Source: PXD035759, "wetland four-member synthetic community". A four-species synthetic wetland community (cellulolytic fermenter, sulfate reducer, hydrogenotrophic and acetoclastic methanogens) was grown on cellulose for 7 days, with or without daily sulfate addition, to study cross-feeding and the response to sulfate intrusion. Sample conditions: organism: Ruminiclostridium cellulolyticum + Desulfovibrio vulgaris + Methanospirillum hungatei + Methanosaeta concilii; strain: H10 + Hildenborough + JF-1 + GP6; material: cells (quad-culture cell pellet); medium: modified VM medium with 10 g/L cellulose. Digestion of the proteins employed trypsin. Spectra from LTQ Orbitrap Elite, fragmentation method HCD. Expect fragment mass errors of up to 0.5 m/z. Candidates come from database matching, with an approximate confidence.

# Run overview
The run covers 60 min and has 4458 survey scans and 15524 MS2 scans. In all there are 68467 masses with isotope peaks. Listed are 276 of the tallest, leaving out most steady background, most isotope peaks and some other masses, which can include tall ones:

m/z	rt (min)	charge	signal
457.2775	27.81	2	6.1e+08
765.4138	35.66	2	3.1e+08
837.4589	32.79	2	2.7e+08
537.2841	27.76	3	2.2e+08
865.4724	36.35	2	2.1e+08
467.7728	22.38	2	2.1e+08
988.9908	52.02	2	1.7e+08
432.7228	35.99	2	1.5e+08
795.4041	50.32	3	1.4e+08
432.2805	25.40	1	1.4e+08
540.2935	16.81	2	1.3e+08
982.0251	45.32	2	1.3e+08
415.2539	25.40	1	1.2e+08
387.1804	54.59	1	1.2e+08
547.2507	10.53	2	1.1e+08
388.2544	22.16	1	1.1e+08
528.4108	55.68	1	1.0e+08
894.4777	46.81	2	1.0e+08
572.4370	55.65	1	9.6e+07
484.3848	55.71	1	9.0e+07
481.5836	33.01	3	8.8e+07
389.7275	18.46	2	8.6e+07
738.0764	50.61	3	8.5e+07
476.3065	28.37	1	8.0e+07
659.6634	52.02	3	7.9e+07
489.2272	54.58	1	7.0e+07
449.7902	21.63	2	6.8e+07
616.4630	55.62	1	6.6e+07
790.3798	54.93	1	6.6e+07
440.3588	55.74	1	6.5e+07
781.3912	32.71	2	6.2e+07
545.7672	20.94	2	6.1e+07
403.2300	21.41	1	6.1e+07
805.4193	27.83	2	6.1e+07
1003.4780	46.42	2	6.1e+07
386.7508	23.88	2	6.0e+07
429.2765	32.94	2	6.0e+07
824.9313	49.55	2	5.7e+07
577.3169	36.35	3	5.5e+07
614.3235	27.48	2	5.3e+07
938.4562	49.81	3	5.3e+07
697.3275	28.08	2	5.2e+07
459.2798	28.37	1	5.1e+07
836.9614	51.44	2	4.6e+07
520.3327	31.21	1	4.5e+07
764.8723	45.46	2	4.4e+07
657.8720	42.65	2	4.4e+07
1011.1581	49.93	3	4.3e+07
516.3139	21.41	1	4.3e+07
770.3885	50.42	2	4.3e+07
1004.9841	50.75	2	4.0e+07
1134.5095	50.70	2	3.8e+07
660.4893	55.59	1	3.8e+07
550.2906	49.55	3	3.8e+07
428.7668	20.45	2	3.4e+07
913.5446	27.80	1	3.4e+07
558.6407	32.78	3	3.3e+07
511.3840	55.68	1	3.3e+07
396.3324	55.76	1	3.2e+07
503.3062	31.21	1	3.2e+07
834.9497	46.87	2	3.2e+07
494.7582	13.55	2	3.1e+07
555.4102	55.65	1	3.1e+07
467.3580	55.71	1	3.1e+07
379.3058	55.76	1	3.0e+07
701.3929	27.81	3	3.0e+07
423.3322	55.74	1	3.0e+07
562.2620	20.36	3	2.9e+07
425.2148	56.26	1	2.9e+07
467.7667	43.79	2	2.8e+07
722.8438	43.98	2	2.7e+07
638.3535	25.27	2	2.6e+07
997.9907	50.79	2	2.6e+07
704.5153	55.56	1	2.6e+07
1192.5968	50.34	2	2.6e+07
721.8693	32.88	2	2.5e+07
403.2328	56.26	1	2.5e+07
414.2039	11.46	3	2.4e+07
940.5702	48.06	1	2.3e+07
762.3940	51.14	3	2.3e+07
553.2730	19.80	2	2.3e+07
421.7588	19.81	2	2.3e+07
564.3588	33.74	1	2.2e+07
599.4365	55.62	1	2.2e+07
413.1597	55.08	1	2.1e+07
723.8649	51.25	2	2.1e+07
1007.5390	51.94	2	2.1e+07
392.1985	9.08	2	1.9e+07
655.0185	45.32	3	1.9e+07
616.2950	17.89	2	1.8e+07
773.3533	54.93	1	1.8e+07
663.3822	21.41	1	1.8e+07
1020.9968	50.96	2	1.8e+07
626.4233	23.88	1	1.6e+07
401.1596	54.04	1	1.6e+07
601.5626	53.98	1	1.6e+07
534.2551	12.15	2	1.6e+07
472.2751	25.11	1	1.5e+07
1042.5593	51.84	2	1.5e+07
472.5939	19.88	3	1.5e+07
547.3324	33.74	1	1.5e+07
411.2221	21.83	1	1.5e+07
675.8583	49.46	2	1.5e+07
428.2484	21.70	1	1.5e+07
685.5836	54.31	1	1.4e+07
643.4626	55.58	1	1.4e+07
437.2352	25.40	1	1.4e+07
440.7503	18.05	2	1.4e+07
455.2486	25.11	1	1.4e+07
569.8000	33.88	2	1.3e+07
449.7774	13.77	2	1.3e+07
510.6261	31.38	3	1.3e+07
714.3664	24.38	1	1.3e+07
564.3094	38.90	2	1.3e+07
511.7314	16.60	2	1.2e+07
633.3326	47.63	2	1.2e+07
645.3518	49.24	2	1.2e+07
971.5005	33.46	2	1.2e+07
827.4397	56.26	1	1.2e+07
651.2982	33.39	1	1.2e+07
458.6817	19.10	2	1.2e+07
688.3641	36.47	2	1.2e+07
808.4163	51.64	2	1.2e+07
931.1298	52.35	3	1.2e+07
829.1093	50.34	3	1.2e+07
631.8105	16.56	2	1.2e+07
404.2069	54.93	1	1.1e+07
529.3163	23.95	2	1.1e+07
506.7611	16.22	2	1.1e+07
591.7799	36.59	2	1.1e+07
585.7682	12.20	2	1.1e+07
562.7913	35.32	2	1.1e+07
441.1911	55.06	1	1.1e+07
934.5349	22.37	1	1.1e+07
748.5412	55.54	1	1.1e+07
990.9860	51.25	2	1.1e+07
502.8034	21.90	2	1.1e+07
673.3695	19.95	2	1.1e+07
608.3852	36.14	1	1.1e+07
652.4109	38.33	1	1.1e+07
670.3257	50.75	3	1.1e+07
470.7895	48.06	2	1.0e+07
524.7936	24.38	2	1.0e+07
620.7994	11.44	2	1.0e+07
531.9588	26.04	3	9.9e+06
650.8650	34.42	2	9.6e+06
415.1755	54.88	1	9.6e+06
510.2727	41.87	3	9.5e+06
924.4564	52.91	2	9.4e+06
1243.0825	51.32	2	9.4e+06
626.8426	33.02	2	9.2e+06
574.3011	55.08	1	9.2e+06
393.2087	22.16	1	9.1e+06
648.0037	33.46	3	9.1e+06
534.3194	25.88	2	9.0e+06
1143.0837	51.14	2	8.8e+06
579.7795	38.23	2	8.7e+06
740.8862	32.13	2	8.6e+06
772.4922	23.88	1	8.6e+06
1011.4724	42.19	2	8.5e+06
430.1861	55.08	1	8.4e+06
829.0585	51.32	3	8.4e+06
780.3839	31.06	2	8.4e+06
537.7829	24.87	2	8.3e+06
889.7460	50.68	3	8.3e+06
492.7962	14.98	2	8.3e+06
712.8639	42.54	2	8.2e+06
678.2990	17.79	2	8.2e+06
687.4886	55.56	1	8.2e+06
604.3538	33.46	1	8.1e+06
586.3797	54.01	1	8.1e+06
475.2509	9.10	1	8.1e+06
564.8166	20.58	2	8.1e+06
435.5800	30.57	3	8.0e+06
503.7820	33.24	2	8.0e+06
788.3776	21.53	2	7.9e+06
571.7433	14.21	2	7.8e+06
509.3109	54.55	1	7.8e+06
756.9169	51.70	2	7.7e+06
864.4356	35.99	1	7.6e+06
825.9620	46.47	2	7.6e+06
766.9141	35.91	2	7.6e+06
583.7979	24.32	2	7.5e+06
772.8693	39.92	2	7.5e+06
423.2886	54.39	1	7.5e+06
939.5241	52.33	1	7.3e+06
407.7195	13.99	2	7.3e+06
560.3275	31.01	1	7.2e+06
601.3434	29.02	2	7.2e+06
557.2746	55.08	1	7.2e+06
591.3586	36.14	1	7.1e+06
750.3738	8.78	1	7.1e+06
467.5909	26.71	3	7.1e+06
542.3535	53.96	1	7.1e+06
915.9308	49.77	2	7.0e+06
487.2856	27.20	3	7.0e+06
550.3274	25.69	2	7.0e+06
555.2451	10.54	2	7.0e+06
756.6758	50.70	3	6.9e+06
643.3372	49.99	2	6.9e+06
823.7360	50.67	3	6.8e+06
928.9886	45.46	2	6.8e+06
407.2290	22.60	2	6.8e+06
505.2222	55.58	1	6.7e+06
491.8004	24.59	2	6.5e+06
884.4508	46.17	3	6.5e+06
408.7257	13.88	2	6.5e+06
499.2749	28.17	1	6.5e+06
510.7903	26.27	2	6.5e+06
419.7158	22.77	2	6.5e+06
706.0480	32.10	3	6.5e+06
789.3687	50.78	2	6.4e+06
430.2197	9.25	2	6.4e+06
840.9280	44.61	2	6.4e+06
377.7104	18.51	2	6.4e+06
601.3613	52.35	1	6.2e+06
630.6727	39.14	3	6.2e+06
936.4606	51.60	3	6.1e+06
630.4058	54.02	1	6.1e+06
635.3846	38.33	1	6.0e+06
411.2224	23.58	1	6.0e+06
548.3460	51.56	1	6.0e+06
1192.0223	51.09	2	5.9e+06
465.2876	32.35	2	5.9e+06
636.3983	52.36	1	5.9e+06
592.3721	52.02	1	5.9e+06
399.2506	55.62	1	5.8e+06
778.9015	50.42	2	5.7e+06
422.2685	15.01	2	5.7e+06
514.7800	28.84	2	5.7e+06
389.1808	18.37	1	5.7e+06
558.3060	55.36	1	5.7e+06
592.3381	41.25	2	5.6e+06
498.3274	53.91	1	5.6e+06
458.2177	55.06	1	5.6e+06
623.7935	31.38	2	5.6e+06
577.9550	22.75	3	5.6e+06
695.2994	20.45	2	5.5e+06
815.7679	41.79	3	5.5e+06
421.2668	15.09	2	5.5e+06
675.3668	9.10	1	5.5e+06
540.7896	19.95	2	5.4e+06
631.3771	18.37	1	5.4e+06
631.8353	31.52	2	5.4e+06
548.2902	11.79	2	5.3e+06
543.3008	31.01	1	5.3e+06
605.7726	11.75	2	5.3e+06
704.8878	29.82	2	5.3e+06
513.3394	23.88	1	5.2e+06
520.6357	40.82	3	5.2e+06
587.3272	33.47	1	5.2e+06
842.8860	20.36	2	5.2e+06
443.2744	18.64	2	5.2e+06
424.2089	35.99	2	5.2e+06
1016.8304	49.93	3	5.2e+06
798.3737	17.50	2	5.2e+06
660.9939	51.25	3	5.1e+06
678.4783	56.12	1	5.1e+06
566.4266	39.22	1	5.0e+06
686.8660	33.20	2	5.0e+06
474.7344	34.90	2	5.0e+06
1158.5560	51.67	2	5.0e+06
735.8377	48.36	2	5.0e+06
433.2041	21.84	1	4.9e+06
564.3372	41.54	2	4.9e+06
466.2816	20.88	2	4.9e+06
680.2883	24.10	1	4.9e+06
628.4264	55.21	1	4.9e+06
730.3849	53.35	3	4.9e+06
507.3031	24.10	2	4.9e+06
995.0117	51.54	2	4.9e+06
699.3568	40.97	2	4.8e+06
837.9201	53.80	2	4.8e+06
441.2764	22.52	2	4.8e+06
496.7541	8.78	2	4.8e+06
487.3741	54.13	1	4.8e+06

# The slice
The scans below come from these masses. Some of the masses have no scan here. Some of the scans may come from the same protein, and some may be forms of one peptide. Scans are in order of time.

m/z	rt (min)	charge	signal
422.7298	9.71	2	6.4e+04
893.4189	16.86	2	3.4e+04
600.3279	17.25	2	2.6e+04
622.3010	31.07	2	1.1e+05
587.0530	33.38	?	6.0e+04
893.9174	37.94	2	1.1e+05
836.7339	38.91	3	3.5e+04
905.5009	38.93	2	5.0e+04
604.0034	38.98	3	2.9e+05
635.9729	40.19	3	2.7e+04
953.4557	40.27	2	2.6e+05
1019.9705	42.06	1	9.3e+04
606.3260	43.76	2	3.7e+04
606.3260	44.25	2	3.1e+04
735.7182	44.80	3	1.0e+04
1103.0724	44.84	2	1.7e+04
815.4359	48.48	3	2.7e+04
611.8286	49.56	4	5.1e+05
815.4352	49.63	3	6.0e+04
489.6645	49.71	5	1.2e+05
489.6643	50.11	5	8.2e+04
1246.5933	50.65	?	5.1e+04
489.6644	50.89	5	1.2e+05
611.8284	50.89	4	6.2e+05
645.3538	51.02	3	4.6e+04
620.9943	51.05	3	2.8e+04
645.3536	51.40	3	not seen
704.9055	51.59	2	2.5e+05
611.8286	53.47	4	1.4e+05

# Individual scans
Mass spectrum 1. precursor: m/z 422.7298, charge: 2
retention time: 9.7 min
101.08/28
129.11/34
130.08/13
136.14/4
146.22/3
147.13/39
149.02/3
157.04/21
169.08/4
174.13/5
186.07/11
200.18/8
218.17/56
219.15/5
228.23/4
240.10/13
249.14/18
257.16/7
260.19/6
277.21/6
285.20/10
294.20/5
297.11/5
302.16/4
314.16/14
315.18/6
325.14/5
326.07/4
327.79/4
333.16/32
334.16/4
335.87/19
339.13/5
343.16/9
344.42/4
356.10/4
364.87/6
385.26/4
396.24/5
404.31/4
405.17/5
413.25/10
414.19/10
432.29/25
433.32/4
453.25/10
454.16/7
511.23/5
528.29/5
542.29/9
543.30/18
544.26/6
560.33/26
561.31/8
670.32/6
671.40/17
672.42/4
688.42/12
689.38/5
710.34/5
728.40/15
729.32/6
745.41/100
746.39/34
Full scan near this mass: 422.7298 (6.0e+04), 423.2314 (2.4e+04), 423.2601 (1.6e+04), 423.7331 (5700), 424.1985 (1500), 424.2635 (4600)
Sequence: VGQQVDAK [high]
From: 4-hydroxy-3-methylbut-2-enyl diphosphate reductase (ispH, B8I2T6)
Labelled peaks: 129.11 is a(2) | 147.13 is y(1) | 157.04 is b(2) | 200.18 is y(2)-H2O | 218.17 is y(2) | 257.16 is a(3) | 285.20 is b(3) | 333.16 is y(3) | 335.87 is y(6)-H2O^2+ | 385.26 is a(4) | 396.24 is b(4)-NH3 | 413.25 is b(4) | 432.29 is y(4) | 433.32 is y(4) M+1 | 542.29 is y(5)-H2O | 543.30 is y(5)-NH3 | 544.26 is y(5)-NH3 M+1 | 560.33 is y(5) | 561.31 is y(5) M+1 | 671.40 is y(6)-NH3 | 672.42 is y(6)-NH3 M+1 | 688.42 is y(6) | 689.38 is y(6) M+1 | 728.40 is y(7)-NH3 | 729.32 is y(7)-NH3 M+1 | 745.41 is y(7) | 746.39 is y(7) M+1

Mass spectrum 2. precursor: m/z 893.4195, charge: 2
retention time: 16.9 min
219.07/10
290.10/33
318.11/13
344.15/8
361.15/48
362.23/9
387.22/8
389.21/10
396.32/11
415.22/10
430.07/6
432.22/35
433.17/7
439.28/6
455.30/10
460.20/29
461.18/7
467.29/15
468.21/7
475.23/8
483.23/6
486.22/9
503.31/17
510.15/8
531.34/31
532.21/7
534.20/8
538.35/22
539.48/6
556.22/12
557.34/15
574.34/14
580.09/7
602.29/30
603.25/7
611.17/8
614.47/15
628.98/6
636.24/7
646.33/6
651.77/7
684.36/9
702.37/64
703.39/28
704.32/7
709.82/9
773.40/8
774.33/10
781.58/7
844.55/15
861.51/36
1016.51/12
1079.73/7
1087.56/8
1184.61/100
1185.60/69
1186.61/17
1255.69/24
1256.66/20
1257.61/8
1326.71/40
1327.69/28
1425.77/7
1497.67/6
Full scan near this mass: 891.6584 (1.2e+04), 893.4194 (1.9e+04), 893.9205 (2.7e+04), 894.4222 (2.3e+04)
Sequence: AAM[Oxidation]AVAAPAGDAAPAEEEK [high]
From: Large ribosomal subunit protein bL12 (rplL, Q727C8, Nitratidesulfovibrio vulgaris)
Labelled peaks: 290.10 is b(3) | 344.15 is b(4)-NH3 | 361.15 is b(4) | 362.23 is b(4) M+1 | 387.22 is y(3)-H2O | 432.22 is a(5) | 460.20 is b(5) | 461.18 is b(5) M+1 | 503.31 is a(6) | 531.34 is b(6) | 532.21 is b(6) M+1 | 534.20 is y(4) | 574.34 is a(7) | 602.29 is b(7) | 603.25 is b(7) M+1 | 684.36 is y(6)-H2O | 702.37 is y(6) | 703.39 is y(6) M+1 | 773.40 is y(7) | 844.55 is y(8) | 1016.51 is y(10) | 1087.56 is y(11) | 1184.61 is y(12) | 1185.60 is y(12) M+1 | 1255.69 is y(13) | 1256.66 is y(13) M+1 | 1326.71 is y(14) | 1327.69 is y(14) M+1 | 1425.77 is y(15)

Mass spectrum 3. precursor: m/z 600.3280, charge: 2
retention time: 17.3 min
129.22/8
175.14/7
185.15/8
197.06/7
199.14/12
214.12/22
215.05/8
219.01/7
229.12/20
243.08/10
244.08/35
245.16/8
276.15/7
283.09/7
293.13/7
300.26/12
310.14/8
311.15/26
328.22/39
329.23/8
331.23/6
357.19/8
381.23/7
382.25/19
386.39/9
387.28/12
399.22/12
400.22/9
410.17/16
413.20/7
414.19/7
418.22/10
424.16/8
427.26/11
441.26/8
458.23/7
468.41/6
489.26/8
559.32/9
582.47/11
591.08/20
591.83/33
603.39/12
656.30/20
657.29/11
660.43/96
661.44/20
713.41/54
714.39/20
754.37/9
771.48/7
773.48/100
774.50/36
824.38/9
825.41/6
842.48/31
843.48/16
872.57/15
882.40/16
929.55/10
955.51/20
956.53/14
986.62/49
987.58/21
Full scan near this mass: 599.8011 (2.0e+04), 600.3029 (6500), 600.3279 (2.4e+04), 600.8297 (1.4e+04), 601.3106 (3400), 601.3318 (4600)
Sequence: VNGGVIGNASGVR [high]
From: 4-hydroxy-3-methylbut-2-enyl diphosphate reductase (ispH, B8I2T6)
Labelled peaks: 175.14 is y(1) | 197.06 is b(2)-NH3 | 214.12 is b(2) | 300.26 is a(4) | 310.14 is b(4)-H2O | 311.15 is b(4)-NH3 | 328.22 is b(4) | 331.23 is y(3) | 387.28 is y(8)^2+ | 399.22 is a(5) | 410.17 is b(5)-NH3 | 418.22 is y(4) | 427.26 is b(5) | 489.26 is y(5) | 603.39 is y(6) | 660.43 is y(7) | 661.44 is y(7) M+1 | 773.48 is y(8) | 774.50 is y(8) M+1 | 872.57 is y(9) | 929.55 is y(10) | 986.62 is y(11) | 987.58 is y(11) M+1

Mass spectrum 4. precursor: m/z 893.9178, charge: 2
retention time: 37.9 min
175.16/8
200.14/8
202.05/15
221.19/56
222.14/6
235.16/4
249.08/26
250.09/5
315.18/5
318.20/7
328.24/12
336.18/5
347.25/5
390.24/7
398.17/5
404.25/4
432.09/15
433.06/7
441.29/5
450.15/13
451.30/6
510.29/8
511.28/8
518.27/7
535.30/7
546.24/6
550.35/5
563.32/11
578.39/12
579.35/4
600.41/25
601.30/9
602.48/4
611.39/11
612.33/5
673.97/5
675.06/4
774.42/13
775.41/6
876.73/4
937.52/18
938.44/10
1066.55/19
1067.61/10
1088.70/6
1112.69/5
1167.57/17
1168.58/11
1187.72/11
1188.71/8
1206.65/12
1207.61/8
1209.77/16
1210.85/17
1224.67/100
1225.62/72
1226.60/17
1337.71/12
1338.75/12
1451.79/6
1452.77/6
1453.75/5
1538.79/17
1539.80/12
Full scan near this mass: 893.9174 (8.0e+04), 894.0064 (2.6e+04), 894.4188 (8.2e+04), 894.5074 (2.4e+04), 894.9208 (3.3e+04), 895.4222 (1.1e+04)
Sequence: TFSNIGTEYYTYTAR [high]
From: Fibronectin, type III (Ccel_0276, B8I583)
Labelled peaks: 175.16 is y(1) | 221.19 is a(2) | 249.08 is b(2) | 318.20 is b(3)-H2O | 336.18 is b(3) | 347.25 is y(3) | 432.09 is b(4)-H2O | 450.15 is b(4) | 510.29 is y(4) | 535.30 is a(5) | 546.24 is b(5)-NH3 | 563.32 is b(5) | 611.39 is y(5) | 612.33 is y(5) M+1 | 774.42 is y(6) | 775.41 is y(6) M+1 | 937.52 is y(7) | 938.44 is y(7) M+1 | 1066.55 is y(8) | 1067.61 is y(8) M+1 | 1167.57 is y(9) | 1168.58 is y(9) M+1 | 1206.65 is y(10)-H2O | 1224.67 is y(10) | 1225.62 is y(10) M+1 | 1337.71 is y(11) | 1338.75 is y(11) M+1 | 1451.79 is y(12) | 1452.77 is y(12) M+1 | 1538.79 is y(13) | 1539.80 is y(13) M+1

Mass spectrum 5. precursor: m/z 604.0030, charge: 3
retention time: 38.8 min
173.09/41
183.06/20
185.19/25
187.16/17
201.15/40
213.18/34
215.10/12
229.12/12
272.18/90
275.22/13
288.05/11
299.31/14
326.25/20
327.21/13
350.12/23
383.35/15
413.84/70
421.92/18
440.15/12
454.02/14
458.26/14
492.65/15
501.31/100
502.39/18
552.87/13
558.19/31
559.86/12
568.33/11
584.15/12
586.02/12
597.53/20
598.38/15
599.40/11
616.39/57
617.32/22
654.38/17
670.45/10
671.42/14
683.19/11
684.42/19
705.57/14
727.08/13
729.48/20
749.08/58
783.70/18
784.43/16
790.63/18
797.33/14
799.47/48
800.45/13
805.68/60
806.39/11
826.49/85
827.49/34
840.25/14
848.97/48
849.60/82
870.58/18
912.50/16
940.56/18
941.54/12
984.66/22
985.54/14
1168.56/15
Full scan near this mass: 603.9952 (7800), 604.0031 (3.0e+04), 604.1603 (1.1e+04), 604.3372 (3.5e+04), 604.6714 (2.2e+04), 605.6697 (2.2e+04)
Sequence: ISLSIKEVNPIDPEGAK [high]
From: 4-hydroxy-3-methylbut-2-enyl diphosphate reductase (ispH, B8I2T6)
Labelled peaks: 173.09 is a(2) | 201.15 is b(2) | 275.22 is y(3) | 383.35 is b(4)-H2O | 413.84 is y(8)^2+ | 501.31 is y(5) | 502.39 is y(5) M+1 | 616.39 is y(6) | 617.32 is y(6) M+1 | 705.57 is y(13)^2+ | 729.48 is y(7) | 749.08 is y(14)^2+ | 805.68 is y(15)^2+ | 826.49 is y(8) | 827.49 is y(8) M+1 | 848.97 is y(16)^2+ | 870.58 is b(8) | 940.56 is y(9) | 941.54 is y(9) M+1 | 984.66 is b(9) | 985.54 is b(9) M+1 | 1168.56 is y(11)

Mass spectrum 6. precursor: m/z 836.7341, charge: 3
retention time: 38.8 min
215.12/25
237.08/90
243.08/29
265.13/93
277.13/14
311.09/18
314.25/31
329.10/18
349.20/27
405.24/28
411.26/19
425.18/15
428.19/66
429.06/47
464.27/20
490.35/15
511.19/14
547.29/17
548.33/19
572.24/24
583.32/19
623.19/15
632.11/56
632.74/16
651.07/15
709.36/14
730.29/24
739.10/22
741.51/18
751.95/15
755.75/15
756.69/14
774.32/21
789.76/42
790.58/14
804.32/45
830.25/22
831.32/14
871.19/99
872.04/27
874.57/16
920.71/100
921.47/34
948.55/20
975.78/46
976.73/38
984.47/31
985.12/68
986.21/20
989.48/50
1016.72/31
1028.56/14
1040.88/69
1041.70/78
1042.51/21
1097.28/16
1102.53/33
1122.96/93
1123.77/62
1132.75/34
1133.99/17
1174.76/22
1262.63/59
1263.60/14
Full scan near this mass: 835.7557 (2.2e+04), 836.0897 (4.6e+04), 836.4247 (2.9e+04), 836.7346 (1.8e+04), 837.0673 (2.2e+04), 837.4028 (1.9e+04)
Sequence: TYYLQVYTTLPADKGNTDDSSR [high]
From: Fibronectin, type III (Ccel_0276, B8I583)
Labelled peaks: 237.08 is a(2) | 265.13 is b(2) | 349.20 is y(3) | 428.19 is b(3) | 464.27 is y(4) | 490.35 is y(9)^2+ | 583.32 is y(11)^2+ | 632.11 is y(12)^2+ | 739.10 is y(14)^2+ | 789.76 is y(15)^2+ | 871.19 is y(16)^2+ | 920.71 is y(17)^2+ | 984.47 is y(18)^2+ | 1040.88 is y(19)^2+ | 1122.96 is y(20)^2+ | 1262.63 is y(12) | 1263.60 is y(12) M+1

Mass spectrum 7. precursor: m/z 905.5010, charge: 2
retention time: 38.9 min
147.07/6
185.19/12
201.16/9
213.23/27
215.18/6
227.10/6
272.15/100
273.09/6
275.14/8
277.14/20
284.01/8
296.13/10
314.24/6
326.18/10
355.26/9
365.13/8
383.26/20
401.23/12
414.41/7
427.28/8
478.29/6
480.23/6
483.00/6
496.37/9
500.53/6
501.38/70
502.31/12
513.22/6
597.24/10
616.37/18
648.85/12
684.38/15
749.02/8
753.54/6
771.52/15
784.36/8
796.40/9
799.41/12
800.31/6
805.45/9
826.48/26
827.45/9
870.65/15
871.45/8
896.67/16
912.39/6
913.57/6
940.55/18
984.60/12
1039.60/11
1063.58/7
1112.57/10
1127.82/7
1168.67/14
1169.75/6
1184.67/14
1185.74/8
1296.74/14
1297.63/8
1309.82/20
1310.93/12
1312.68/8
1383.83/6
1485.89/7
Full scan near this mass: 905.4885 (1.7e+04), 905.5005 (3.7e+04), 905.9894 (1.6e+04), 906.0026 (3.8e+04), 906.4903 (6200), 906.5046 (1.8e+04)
The same neutral mass as scan 5, in a different charge state and at about the same time. Shared peaks include scan 5's y(3), y(5), y(6), y(8), y(9), y(11), y(14)^2+ and y(15)^2+.
Sequence: ISLSIKEVNPIDPEGAK [high]
From: 4-hydroxy-3-methylbut-2-enyl diphosphate reductase (ispH, B8I2T6)
Labelled peaks: 147.07 is y(1) | 201.16 is b(2) | 275.14 is y(3) | 296.13 is b(3)-H2O | 314.24 is b(3) | 383.26 is b(4)-H2O | 401.23 is b(4) | 496.37 is b(5)-H2O | 501.38 is y(5) | 502.31 is y(5) M+1 | 616.37 is y(6) | 648.85 is y(12)^2+ | 749.02 is y(14)^2+ | 753.54 is b(7)-H2O | 771.52 is b(7) | 805.45 is y(15)^2+ | 826.48 is y(8) | 827.45 is y(8) M+1 | 870.65 is b(8) | 871.45 is b(8) M+1 | 896.67 is p-H2O^2+ | 940.55 is y(9) | 984.60 is b(9) | 1039.60 is y(10) | 1063.58 is b(10)-H2O | 1168.67 is y(11) | 1169.75 is y(11) M+1 | 1296.74 is y(12) | 1297.63 is y(12) M+1 | 1309.82 is b(12) | 1310.93 is b(12) M+1

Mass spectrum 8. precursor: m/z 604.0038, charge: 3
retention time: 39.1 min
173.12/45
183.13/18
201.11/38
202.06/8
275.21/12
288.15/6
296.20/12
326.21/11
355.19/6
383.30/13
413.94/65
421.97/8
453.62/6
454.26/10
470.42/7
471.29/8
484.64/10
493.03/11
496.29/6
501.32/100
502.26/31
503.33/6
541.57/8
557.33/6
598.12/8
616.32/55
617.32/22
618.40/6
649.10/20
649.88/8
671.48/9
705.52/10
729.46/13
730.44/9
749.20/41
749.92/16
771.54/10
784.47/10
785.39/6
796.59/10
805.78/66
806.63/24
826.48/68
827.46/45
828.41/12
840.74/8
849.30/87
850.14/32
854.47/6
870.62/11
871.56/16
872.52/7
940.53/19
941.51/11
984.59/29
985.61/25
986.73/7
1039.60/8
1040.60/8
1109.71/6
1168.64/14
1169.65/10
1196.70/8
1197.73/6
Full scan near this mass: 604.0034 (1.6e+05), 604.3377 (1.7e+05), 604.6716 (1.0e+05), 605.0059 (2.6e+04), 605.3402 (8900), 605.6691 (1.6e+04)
Same neutral mass as scan 7, in a different charge state and at about the same time. Recurring here: scan 7's y(6), y(8), y(9), y(10), y(11), y(12)^2+, y(14)^2+ and y(15)^2+.
Sequence: ISLSIKEVNPIDPEGAK [high]
From: 4-hydroxy-3-methylbut-2-enyl diphosphate reductase (ispH, B8I2T6)
Labelled peaks: 173.12 is a(2) | 183.13 is b(2)-H2O | 201.11 is b(2) | 275.21 is y(3) | 296.20 is b(3)-H2O | 383.30 is b(4)-H2O | 413.94 is y(8)^2+ | 493.03 is b(9)^2+ | 496.29 is b(5)-H2O | 501.32 is y(5) | 502.26 is y(5) M+1 | 541.57 is b(10)^2+ | 616.32 is y(6) | 617.32 is y(6) M+1 | 649.10 is y(12)^2+ | 705.52 is y(13)^2+ | 729.46 is y(7) | 749.20 is y(14)^2+ | 771.54 is b(7) | 796.59 is y(15)-H2O^2+ | 805.78 is y(15)^2+ | 826.48 is y(8) | 827.46 is y(8) M+1 | 849.30 is y(16)^2+ | 870.62 is b(8) | 940.53 is y(9) | 941.51 is y(9) M+1 | 984.59 is b(9) | 1039.60 is y(10) | 1168.64 is y(11) | 1169.65 is y(11) M+1

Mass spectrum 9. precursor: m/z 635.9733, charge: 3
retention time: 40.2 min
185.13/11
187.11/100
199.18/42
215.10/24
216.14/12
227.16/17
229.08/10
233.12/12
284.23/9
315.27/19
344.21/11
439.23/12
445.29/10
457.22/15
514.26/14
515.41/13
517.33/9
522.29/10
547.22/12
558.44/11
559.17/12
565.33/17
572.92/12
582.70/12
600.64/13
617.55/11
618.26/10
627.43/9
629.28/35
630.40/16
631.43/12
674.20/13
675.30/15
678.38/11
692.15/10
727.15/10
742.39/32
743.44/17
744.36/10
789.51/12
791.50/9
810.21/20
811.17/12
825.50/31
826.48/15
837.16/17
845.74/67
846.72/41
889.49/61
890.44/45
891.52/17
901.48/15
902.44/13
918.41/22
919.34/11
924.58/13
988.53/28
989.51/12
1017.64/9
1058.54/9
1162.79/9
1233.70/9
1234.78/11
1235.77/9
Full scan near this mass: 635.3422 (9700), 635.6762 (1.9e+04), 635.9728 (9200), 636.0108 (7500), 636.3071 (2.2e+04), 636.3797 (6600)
Sequence: IIGYNNNEVFIDM[Oxidation]GYK [high]
From: 4-hydroxy-3-methylbut-2-enyl diphosphate reductase (ispH, B8I2T6)
Labelled peaks: 199.18 is a(2) | 227.16 is b(2) | 284.23 is b(3) | 315.27 is y(5)^2+ | 445.29 is y(7)^2+ | 514.26 is y(4) | 559.17 is y(9)^2+ | 629.28 is y(5) | 630.40 is y(5) M+1 | 675.30 is b(6) | 742.39 is y(6) | 743.44 is y(6) M+1 | 789.51 is b(7) | 889.49 is y(7) | 918.41 is b(8) | 919.34 is b(8) M+1 | 988.53 is y(8) | 989.51 is y(8) M+1 | 1017.64 is b(9)

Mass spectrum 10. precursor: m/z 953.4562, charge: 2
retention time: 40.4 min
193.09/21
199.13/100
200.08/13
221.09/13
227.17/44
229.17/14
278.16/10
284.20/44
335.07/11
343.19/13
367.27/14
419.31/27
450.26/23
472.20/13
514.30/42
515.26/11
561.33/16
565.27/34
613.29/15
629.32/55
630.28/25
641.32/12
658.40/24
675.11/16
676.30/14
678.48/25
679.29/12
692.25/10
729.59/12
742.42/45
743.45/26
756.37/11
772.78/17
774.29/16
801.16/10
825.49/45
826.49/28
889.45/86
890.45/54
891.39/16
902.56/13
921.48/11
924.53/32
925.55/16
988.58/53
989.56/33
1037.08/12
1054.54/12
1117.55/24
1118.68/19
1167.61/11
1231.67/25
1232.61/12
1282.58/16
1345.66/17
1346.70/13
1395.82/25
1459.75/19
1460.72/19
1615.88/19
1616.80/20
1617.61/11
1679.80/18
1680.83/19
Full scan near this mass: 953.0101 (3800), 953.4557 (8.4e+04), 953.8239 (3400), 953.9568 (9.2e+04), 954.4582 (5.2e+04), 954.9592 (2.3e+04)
The same neutral mass as scan 9, at another charge and at about the same time. Recurring here: scan 9's b(2), b(3), y(4), y(5), y(6), y(7) and y(8).
Sequence: IIGYNNNEVFIDM[Oxidation]GYK [high]
From: 4-hydroxy-3-methylbut-2-enyl diphosphate reductase (ispH, B8I2T6)
Labelled peaks: 199.13 is a(2) | 227.17 is b(2) | 284.20 is b(3) | 367.27 is y(3) | 419.31 is a(4) | 514.30 is y(4) | 515.26 is y(4) M+1 | 561.33 is b(5) | 629.32 is y(5) | 630.28 is y(5) M+1 | 658.40 is b(6)-NH3 | 742.42 is y(6) | 743.45 is y(6) M+1 | 889.45 is y(7) | 890.45 is y(7) M+1 | 988.58 is y(8) | 989.56 is y(8) M+1 | 1117.55 is y(9) | 1118.68 is y(9) M+1 | 1231.67 is y(10) | 1232.61 is y(10) M+1 | 1345.66 is y(11) | 1346.70 is y(11) M+1 | 1459.75 is y(12) | 1460.72 is y(12) M+1 | 1679.80 is y(14) | 1680.83 is y(14) M+1

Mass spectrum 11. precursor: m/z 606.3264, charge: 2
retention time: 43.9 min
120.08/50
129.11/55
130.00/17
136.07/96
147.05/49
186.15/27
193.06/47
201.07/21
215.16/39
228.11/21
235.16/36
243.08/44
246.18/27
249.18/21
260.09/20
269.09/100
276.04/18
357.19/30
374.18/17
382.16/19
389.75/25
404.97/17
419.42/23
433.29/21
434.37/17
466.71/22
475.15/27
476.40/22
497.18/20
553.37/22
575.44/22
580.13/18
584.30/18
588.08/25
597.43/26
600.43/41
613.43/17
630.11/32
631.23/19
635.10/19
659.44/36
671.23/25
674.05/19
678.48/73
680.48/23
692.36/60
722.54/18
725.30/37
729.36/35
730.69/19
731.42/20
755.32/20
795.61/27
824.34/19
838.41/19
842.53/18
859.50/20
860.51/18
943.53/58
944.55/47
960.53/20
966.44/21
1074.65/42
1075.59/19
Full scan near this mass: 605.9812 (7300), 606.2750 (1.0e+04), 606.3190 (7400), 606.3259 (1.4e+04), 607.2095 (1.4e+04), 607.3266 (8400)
Sequence: HMIDDLLQVK [high]
From: Chorismate synthase (aroC, B8I5M1)
Labelled peaks: 129.11 is y(1)-H2O | 147.05 is y(1) | 228.11 is y(2)-H2O | 246.18 is y(2) | 269.09 is b(2) | 357.19 is y(3)-NH3 | 374.18 is y(3) | 382.16 is b(3) | 497.18 is b(4) | 597.43 is p-H2O^2+ | 600.43 is y(5) | 725.30 is b(6) | 838.41 is b(7) | 943.53 is y(8) | 966.44 is b(8) | 1074.65 is y(9) | 1075.59 is y(9) M+1

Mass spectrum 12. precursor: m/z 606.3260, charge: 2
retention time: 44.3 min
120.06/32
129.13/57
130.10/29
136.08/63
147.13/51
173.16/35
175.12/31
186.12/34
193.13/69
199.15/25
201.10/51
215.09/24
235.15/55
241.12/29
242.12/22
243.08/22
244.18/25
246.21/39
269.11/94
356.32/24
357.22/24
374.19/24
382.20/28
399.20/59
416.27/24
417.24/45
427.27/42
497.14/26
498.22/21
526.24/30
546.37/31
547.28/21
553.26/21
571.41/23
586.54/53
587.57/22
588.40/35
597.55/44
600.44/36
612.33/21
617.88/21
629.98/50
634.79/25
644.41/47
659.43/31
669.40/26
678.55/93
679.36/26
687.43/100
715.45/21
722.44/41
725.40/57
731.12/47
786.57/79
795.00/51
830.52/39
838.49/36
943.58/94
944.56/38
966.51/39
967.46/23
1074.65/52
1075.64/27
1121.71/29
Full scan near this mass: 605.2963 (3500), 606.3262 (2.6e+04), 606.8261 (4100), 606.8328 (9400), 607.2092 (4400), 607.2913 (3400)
The same precursor as scan 11 and at about the same time. Recurring here: scan 11's b(7), b(8), y(1), y(2), y(3), y(5), y(8) and y(9).
Sequence: HMIDDLLQVK [high]
From: Chorismate synthase (aroC, B8I5M1)
Labelled peaks: 129.13 is y(1)-H2O | 147.13 is y(1) | 241.12 is a(2) | 246.21 is y(2) | 269.11 is b(2) | 356.32 is y(3)-H2O | 357.22 is y(3)-NH3 | 374.19 is y(3) | 382.20 is b(3) | 497.14 is b(4) | 597.55 is p-H2O^2+ | 600.44 is y(5) | 612.33 is b(5) | 715.45 is y(6) | 725.40 is b(6) | 830.52 is y(7) | 838.49 is b(7) | 943.58 is y(8) | 944.56 is y(8) M+1 | 966.51 is b(8) | 967.46 is b(8) M+1 | 1074.65 is y(9) | 1075.64 is y(9) M+1

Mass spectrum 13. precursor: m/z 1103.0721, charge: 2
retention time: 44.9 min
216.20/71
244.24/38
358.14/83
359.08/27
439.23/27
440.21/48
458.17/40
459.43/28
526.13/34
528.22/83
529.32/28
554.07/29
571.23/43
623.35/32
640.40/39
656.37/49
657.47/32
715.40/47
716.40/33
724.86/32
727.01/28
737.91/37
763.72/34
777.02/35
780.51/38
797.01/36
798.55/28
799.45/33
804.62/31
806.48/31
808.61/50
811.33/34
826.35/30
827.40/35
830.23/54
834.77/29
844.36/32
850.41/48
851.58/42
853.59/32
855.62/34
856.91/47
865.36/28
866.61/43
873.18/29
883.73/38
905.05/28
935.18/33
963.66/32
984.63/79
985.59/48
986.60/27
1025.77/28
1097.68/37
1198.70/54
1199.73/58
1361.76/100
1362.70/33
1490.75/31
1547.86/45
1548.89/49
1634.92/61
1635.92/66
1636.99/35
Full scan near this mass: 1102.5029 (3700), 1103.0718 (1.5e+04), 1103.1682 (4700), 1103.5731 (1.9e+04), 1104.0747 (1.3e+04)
Sequence: EITNISGEYTITNLQGINPK [high]
From: Fibronectin, type III (Ccel_0276, B8I583)
Labelled peaks: 244.24 is y(2) | 358.14 is y(3) | 359.08 is y(3) M+1 | 440.21 is b(4)-H2O | 458.17 is b(4) | 528.22 is y(5) | 529.32 is y(5) M+1 | 554.07 is b(5)-NH3 | 571.23 is b(5) | 640.40 is b(6)-H2O | 656.37 is y(6) | 715.40 is b(7) | 826.35 is b(8)-H2O | 827.40 is b(8)-NH3 | 844.36 is b(8) | 865.36 is y(8)-H2O or y(16)-H2O^2+ | 883.73 is y(8) | 984.63 is y(9) | 985.59 is y(9) M+1 | 1097.68 is y(10) | 1198.70 is y(11) | 1361.76 is y(12) | 1362.70 is y(12) M+1 | 1490.75 is y(13) | 1547.86 is y(14) | 1548.89 is y(14) M+1 | 1634.92 is y(15) | 1635.92 is y(15) M+1

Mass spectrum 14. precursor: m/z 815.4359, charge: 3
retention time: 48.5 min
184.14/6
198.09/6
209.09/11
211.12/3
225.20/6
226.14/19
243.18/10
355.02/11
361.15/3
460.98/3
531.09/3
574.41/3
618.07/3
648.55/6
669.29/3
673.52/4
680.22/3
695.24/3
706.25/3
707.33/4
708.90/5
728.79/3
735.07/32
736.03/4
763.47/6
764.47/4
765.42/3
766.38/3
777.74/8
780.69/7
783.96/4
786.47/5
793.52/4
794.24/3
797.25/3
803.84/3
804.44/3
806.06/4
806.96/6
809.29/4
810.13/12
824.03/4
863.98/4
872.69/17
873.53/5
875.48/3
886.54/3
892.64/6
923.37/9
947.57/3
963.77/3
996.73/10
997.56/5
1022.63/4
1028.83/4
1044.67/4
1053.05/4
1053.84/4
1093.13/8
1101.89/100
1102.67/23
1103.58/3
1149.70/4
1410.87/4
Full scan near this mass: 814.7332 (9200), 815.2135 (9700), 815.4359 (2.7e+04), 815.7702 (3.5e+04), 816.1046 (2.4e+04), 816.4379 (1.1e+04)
Sequence: NKPIFTPHVDTGDHVIVLNAEK [high]
From: Large ribosomal subunit protein uL13 (rplM, B8I815)
Labelled peaks: 225.20 is b(2)-H2O | 226.14 is b(2)-NH3 | 243.18 is b(2) | 574.41 is y(5) | 648.55 is y(12)^2+ | 735.07 is y(20)^3+ | 777.74 is y(21)^3+ | 786.47 is y(7) | 824.03 is y(15)^2+ | 872.69 is y(16)^2+ | 886.54 is b(16)^2+ | 923.37 is y(17)^2+ | 996.73 is y(18)^2+ | 1022.63 is y(9) | 1053.05 is y(19)^2+ | 1101.89 is y(20)^2+ | 1410.87 is y(13)

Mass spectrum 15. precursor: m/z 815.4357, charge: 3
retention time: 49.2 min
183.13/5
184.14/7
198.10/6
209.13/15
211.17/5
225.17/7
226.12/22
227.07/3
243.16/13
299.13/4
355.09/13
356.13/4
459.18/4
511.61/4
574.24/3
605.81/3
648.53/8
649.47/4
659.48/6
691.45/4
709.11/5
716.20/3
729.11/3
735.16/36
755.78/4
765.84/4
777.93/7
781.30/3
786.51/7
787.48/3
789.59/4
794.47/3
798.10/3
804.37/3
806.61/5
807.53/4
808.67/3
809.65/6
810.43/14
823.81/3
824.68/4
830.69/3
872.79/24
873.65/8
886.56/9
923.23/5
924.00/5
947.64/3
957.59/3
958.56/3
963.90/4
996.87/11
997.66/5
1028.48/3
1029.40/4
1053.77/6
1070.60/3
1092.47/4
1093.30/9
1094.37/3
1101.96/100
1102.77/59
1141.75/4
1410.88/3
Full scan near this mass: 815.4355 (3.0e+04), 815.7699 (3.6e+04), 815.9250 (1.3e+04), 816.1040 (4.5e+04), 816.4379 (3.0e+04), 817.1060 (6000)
The same precursor as scan 14. Recurring here: scan 14's y(7), y(12)^2+, y(13), y(16)^2+, y(17)^2+, y(18)^2+, y(20)^2+ and y(20)^3+.
Sequence: NKPIFTPHVDTGDHVIVLNAEK [high]
From: Large ribosomal subunit protein uL13 (rplM, B8I815)
Labelled peaks: 225.17 is b(2)-H2O | 226.12 is b(2)-NH3 | 243.16 is b(2) | 574.24 is y(5) | 648.53 is y(12)^2+ | 735.16 is y(20)^3+ | 786.51 is y(7) | 787.48 is y(7) M+1 | 872.79 is y(16)^2+ | 886.56 is b(16)^2+ | 923.23 is y(17)^2+ | 996.87 is y(18)^2+ | 1101.96 is y(20)^2+ | 1410.88 is y(13)

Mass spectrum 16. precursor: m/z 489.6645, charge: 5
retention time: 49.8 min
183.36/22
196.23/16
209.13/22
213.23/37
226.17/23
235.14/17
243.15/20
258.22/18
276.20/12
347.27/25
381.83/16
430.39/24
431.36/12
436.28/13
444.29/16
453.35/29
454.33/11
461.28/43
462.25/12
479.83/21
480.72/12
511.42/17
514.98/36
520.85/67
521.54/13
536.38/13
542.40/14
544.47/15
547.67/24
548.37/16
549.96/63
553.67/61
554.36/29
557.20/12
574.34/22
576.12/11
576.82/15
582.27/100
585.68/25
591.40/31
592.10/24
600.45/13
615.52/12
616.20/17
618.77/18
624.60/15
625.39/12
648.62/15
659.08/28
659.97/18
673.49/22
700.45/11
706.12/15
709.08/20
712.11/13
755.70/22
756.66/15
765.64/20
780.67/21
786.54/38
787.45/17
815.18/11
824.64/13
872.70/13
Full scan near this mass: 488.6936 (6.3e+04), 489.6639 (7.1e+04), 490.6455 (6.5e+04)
The same neutral mass as scan 14, in a different charge state. Recurring here: that scan's b(2), y(5), y(7), y(12)^2+ and y(16)^2+.
Sequence: NKPIFTPHVDTGDHVIVLNAEK [high]
From: Large ribosomal subunit protein uL13 (rplM, B8I815)
Labelled peaks: 226.17 is b(2)-NH3 | 243.15 is b(2) | 258.22 is y(2)-H2O | 276.20 is y(2) | 347.27 is y(3) | 436.28 is b(4)-NH3 | 444.29 is y(4)-NH3 | 453.35 is b(4) | 454.33 is b(4) M+1 | 461.28 is y(4) | 462.25 is y(4) M+1 | 520.85 is b(14)^3+ | 549.96 is y(15)^3+ | 553.67 is b(15)^3+ | 574.34 is y(5) | 582.27 is y(16)^3+ | 591.40 is b(16)^3+ | 600.45 is b(5) | 648.62 is y(12)^2+ | 673.49 is y(6) | 706.12 is y(13)^2+ | 712.11 is b(13)^2+ | 755.70 is y(14)^2+ | 780.67 is b(14)^2+ | 786.54 is y(7) | 787.45 is y(7) M+1 | 872.70 is y(16)^2+

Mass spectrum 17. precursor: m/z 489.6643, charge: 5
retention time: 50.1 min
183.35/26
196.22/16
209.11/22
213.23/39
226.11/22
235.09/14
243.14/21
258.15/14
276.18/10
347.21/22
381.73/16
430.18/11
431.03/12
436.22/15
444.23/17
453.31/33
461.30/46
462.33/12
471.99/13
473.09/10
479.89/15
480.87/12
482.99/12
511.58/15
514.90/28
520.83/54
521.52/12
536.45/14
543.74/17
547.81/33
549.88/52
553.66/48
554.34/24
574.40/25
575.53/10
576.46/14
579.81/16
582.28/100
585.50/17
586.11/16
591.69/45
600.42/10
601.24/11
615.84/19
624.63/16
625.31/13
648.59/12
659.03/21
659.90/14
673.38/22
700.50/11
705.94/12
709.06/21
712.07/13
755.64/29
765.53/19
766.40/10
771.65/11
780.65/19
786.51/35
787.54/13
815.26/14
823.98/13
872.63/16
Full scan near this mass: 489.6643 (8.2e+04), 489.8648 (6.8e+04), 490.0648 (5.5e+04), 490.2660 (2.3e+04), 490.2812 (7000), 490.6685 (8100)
The same neutral mass as scan 15, at another charge. Recurring here: that scan's b(2), y(5), y(7), y(12)^2+ and y(16)^2+.
Sequence: NKPIFTPHVDTGDHVIVLNAEK [high]
From: Large ribosomal subunit protein uL13 (rplM, B8I815)
Labelled peaks: 226.11 is b(2)-NH3 | 243.14 is b(2) | 258.15 is y(2)-H2O | 276.18 is y(2) | 347.21 is y(3) | 444.23 is y(4)-NH3 | 453.31 is b(4) | 461.30 is y(4) | 462.33 is y(4) M+1 | 520.83 is b(14)^3+ | 549.88 is y(15)^3+ | 553.66 is b(15)^3+ | 574.40 is y(5) | 582.28 is y(16)^3+ or b(5)-H2O | 591.69 is b(16)^3+ | 600.42 is b(5) | 648.59 is y(12)^2+ | 673.38 is y(6) | 705.94 is y(13)^2+ | 712.07 is b(13)^2+ | 755.64 is y(14)^2+ | 780.65 is b(14)^2+ | 786.51 is y(7) | 787.54 is y(7) M+1 | 823.98 is y(15)^2+ | 872.63 is y(16)^2+

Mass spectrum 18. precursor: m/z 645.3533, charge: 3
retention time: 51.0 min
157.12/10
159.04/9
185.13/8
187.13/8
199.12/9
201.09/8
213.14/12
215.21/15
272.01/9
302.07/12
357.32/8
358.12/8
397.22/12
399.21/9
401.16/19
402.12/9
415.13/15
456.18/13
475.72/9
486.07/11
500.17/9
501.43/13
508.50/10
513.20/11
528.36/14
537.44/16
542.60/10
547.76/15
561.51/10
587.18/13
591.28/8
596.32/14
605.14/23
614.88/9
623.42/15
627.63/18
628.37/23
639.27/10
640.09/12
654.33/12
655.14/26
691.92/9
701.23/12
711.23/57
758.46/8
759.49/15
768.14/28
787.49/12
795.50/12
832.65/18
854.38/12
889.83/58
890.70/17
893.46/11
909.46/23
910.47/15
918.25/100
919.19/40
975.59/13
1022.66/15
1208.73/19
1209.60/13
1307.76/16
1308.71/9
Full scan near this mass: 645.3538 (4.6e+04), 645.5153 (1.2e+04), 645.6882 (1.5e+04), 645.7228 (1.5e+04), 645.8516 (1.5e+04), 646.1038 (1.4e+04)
Sequence: VGDEIIVSVLDFDKEKK [high]
From: 4-hydroxy-3-methylbut-2-enyl diphosphate reductase (ispH, B8I2T6)
Labelled peaks: 157.12 is b(2) | 272.01 is b(3) | 401.16 is b(4) | 561.51 is y(9)^2+ | 605.14 is y(10)^2+ | 654.33 is y(11)^2+ | 711.23 is y(12)^2+ | 795.50 is b(8)-H2O | 889.83 is y(15)^2+ | 909.46 is y(7) | 910.47 is y(7) M+1 | 918.25 is y(16)^2+ | 1022.66 is y(8) | 1208.73 is y(10) | 1209.60 is y(10) M+1 | 1307.76 is y(11) | 1308.71 is y(11) M+1

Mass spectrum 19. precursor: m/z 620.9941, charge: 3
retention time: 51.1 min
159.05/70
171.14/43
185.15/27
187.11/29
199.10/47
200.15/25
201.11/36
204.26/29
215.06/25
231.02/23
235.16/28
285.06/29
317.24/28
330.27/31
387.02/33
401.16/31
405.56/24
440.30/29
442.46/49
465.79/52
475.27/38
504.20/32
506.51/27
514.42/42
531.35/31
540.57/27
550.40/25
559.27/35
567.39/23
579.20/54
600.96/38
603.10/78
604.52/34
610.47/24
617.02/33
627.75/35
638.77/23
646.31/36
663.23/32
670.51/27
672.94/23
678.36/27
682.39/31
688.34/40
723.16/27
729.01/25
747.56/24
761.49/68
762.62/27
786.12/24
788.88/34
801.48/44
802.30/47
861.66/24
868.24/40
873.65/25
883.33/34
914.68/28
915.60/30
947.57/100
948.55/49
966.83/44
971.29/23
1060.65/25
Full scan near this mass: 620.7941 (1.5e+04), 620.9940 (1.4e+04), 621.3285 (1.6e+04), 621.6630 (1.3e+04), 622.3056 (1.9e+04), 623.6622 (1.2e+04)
Sequence: NKEAASSLIWDSIEIGK [high]
From: 4-hydroxy-3-methylbut-2-enyl diphosphate reductase (ispH, B8I2T6)
Labelled peaks: 159.05 is immonium W | 204.26 is y(2) | 317.24 is y(3) | 401.16 is b(8)^2+ | 514.42 is b(5) | 559.27 is y(5) | 646.31 is y(6) | 688.34 is b(7) | 761.49 is y(7) | 762.62 is y(7) M+1 | 801.48 is b(8) | 914.68 is b(9) | 947.57 is y(8) | 948.55 is y(8) M+1 | 1060.65 is y(9)

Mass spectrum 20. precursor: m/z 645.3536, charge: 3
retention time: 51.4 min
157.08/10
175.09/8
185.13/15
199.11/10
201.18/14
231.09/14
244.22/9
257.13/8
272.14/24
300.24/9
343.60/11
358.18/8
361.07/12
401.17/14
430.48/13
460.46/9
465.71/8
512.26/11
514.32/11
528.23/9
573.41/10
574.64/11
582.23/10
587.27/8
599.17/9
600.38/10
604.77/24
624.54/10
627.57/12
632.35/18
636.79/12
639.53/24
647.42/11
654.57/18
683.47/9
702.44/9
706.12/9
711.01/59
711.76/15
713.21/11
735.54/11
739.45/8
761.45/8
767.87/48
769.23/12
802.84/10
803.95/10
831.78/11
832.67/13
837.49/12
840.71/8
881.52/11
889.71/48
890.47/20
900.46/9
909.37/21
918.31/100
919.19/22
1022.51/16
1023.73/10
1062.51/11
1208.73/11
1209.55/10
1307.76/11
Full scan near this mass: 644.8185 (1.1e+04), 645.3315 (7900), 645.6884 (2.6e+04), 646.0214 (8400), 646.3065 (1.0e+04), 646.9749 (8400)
Same precursor as scan 18 and at about the same time. The peaks in common include scan 18's y(8), y(10), y(10)^2+, y(11), y(11)^2+, y(12)^2+, y(15)^2+ and y(16)^2+.
Sequence: VGDEIIVSVLDFDKEKK [high]
From: 4-hydroxy-3-methylbut-2-enyl diphosphate reductase (ispH, B8I2T6)
Labelled peaks: 157.08 is b(2) | 244.22 is a(3) | 272.14 is b(3) | 401.17 is b(4) | 512.26 is y(8)^2+ or y(13)^3+ | 514.32 is b(5) or y(4)-H2O | 604.77 is y(10)^2+ | 639.53 is p-H2O^3+ | 647.42 is y(5) | 654.57 is y(11)^2+ | 711.01 is y(12)^2+ | 767.87 is y(13)^2+ | 889.71 is y(15)^2+ | 918.31 is y(16)^2+ | 1022.51 is y(8) | 1208.73 is y(10) | 1209.55 is y(10) M+1 | 1307.76 is y(11)

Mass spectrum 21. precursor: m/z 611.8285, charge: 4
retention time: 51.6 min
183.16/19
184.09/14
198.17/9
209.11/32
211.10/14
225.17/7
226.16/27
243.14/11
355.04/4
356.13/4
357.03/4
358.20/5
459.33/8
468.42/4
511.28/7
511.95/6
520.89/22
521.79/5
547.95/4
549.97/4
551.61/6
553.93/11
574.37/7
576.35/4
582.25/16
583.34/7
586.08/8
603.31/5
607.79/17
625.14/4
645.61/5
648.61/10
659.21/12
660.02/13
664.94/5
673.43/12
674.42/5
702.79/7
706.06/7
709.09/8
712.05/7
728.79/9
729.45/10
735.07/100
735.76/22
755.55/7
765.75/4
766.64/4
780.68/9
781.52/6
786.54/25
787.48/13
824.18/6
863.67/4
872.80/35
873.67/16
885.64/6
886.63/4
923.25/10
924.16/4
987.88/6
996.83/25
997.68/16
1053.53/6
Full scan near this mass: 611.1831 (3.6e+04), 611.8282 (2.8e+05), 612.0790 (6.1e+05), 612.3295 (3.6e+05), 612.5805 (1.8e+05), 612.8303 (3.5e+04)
The same neutral mass as scan 17, in a different charge state. Shared peaks include scan 17's y(5), y(6), y(7), y(12)^2+, y(13)^2+, y(14)^2+, y(15)^2+ and y(16)^2+.
Sequence: NKPIFTPHVDTGDHVIVLNAEK [high]
From: Large ribosomal subunit protein uL13 (rplM, B8I815)
Labelled peaks: 225.17 is b(2)-H2O | 226.16 is b(2)-NH3 | 243.14 is b(2) | 468.42 is b(8)^2+ | 511.95 is y(9)^2+ | 520.89 is b(14)^3+ | 553.93 is b(15)^3+ | 574.37 is y(5) | 582.25 is y(16)^3+ or b(5)-H2O | 648.61 is y(12)^2+ | 673.43 is y(6) | 674.42 is y(6) M+1 | 706.06 is y(13)^2+ | 712.05 is b(13)^2+ | 735.07 is y(20)^3+ | 755.55 is y(14)^2+ | 780.68 is b(14)^2+ | 786.54 is y(7) | 787.48 is y(7) M+1 | 824.18 is y(15)^2+ | 872.80 is y(16)^2+ | 885.64 is y(8) | 923.25 is y(17)^2+ | 996.83 is y(18)^2+

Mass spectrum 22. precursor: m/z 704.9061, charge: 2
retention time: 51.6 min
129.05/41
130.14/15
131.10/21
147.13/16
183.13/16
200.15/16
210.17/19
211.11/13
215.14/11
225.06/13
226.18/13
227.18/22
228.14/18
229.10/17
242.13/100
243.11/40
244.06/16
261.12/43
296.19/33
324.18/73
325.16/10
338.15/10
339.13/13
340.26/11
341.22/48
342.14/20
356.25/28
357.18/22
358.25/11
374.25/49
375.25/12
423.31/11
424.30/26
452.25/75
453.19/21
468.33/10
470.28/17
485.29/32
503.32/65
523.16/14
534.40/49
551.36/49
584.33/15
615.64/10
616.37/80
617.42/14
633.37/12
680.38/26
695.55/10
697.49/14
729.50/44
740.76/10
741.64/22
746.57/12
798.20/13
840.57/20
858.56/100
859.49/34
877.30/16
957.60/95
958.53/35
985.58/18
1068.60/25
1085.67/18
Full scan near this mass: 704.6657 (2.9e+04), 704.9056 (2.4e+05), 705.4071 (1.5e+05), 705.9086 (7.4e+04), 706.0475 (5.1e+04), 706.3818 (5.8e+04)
Sequence: [Gln->pyro-Glu]-QVLQVEIIELNK [high]
From: 4-hydroxy-3-methylbut-2-enyl diphosphate reductase (ispH, B8I2T6)
Labelled peaks: 129.05 is y(1)-H2O | 147.13 is y(1) | 183.13 is a(2) | 211.11 is b(2) | 261.12 is y(2) | 296.19 is a(3) | 324.18 is b(3) | 356.25 is y(3)-H2O | 374.25 is y(3) | 375.25 is y(3) M+1 | 424.30 is a(4) | 452.25 is b(4) | 453.19 is b(4) M+1 | 485.29 is y(4)-H2O | 503.32 is y(4) | 534.40 is b(5)-NH3 or y(9)-H2O^2+ | 551.36 is b(5) | 616.37 is y(5) | 617.42 is y(5) M+1 | 680.38 is b(6) | 729.50 is y(6) | 858.56 is y(7) | 859.49 is y(7) M+1 | 957.60 is y(8) | 958.53 is y(8) M+1 | 1068.60 is y(9)-NH3 | 1085.67 is y(9)

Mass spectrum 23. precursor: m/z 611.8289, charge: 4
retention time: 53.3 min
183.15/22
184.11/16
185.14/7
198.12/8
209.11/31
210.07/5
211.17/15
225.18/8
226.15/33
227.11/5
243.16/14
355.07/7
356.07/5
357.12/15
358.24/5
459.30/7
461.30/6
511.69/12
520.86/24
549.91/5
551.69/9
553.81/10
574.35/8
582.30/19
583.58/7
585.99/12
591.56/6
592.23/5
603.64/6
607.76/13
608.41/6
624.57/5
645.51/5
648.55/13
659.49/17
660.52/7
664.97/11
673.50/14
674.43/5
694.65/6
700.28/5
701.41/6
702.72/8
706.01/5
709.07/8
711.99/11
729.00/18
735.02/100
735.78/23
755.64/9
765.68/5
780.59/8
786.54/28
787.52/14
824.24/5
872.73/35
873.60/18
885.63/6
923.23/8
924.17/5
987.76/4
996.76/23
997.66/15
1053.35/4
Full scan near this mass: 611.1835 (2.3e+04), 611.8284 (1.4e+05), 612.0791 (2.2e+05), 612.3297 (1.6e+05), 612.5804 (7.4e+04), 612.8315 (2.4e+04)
The same neutral mass as scan 16, at another charge, but 4 min later. Shared peaks include scan 16's y(4), y(5), y(6), y(7), y(12)^2+, y(13)^2+, y(14)^2+ and y(16)^2+.
Sequence: NKPIFTPHVDTGDHVIVLNAEK [high]
From: Large ribosomal subunit protein uL13 (rplM, B8I815)
Labelled peaks: 225.18 is b(2)-H2O | 226.15 is b(2)-NH3 | 243.16 is b(2) | 461.30 is y(4) | 520.86 is b(14)^3+ | 553.81 is b(15)^3+ | 574.35 is y(5) | 582.30 is b(5)-H2O or y(16)^3+ | 607.76 is p-H2O^4+ | 648.55 is y(12)^2+ | 664.97 is y(18)^3+ | 673.50 is y(6) | 674.43 is y(6) M+1 | 701.41 is b(6) | 702.72 is y(19)^3+ or b(13)-H2O^2+ | 706.01 is y(13)^2+ | 711.99 is b(13)^2+ | 735.02 is y(20)^3+ | 755.64 is y(14)^2+ | 786.54 is y(7) | 787.52 is y(7) M+1 | 824.24 is y(15)^2+ | 872.73 is y(16)^2+ | 885.63 is y(8) | 923.23 is y(17)^2+ | 996.76 is y(18)^2+ | 1053.35 is y(19)^2+

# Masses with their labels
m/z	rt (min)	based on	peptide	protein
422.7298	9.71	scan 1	VGQQVDAK	ispH
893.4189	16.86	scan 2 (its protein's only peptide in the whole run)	AAM[Oxidation]AVAAPAGDAAPAEEEK	rplL (rests on one peptide)
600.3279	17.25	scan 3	VNGGVIGNASGVR	ispH
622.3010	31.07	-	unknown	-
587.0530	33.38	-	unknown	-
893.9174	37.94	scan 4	TFSNIGTEYYTYTAR	Fibronectin, type III (B8I583)
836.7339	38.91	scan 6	TYYLQVYTTLPADKGNTDDSSR	Fibronectin, type III (B8I583)
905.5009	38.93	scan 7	ISLSIKEVNPIDPEGAK	ispH
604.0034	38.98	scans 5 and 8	ISLSIKEVNPIDPEGAK	ispH
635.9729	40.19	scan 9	IIGYNNNEVFIDM[Oxidation]GYK	ispH
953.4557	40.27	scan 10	IIGYNNNEVFIDM[Oxidation]GYK	ispH
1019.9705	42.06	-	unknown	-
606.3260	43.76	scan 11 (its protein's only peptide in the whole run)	HMIDDLLQVK	aroC (rests on one peptide)
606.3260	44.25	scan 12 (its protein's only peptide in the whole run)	HMIDDLLQVK	aroC (rests on one peptide)
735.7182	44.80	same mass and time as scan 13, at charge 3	EITNISGEYTITNLQGINPK	Fibronectin, type III (B8I583)
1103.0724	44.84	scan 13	EITNISGEYTITNLQGINPK	Fibronectin, type III (B8I583)
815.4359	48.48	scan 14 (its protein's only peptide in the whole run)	NKPIFTPHVDTGDHVIVLNAEK	rplM (rests on one peptide)
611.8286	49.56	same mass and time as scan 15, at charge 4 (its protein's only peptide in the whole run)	NKPIFTPHVDTGDHVIVLNAEK	rplM (rests on one peptide)
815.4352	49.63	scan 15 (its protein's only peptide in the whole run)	NKPIFTPHVDTGDHVIVLNAEK	rplM (rests on one peptide)
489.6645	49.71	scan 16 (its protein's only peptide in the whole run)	NKPIFTPHVDTGDHVIVLNAEK	rplM (rests on one peptide)
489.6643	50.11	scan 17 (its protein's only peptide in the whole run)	NKPIFTPHVDTGDHVIVLNAEK	rplM (rests on one peptide)
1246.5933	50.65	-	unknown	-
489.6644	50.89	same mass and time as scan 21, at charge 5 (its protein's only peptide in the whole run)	NKPIFTPHVDTGDHVIVLNAEK	rplM (rests on one peptide)
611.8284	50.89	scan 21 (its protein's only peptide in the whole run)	NKPIFTPHVDTGDHVIVLNAEK	rplM (rests on one peptide)
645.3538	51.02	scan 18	VGDEIIVSVLDFDKEKK	ispH
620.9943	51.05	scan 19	NKEAASSLIWDSIEIGK	ispH
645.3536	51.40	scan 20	VGDEIIVSVLDFDKEKK	ispH
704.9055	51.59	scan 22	[Gln->pyro-Glu]-QVLQVEIIELNK	ispH
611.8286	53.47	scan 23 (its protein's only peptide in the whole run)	NKPIFTPHVDTGDHVIVLNAEK	rplM (rests on one peptide)

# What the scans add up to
- Scans 1, 3, 5, 7, 8, 9, 10, 18, 19, 20 and 22: 7 peptides of 4-hydroxy-3-methylbut-2-enyl diphosphate reductase (ispH, B8I2T6). These scans cover residues 309-324, 400-412, 434-445, 461-477, 521-537, 607-614 and 625-641 of its 672 residues.
- Scans 4, 6 and 13: 3 peptides of Fibronectin, type III (Ccel_0276, B8I583). These scans cover residues 377-396, 572-593 and 1076-1090 of its 1630 residues.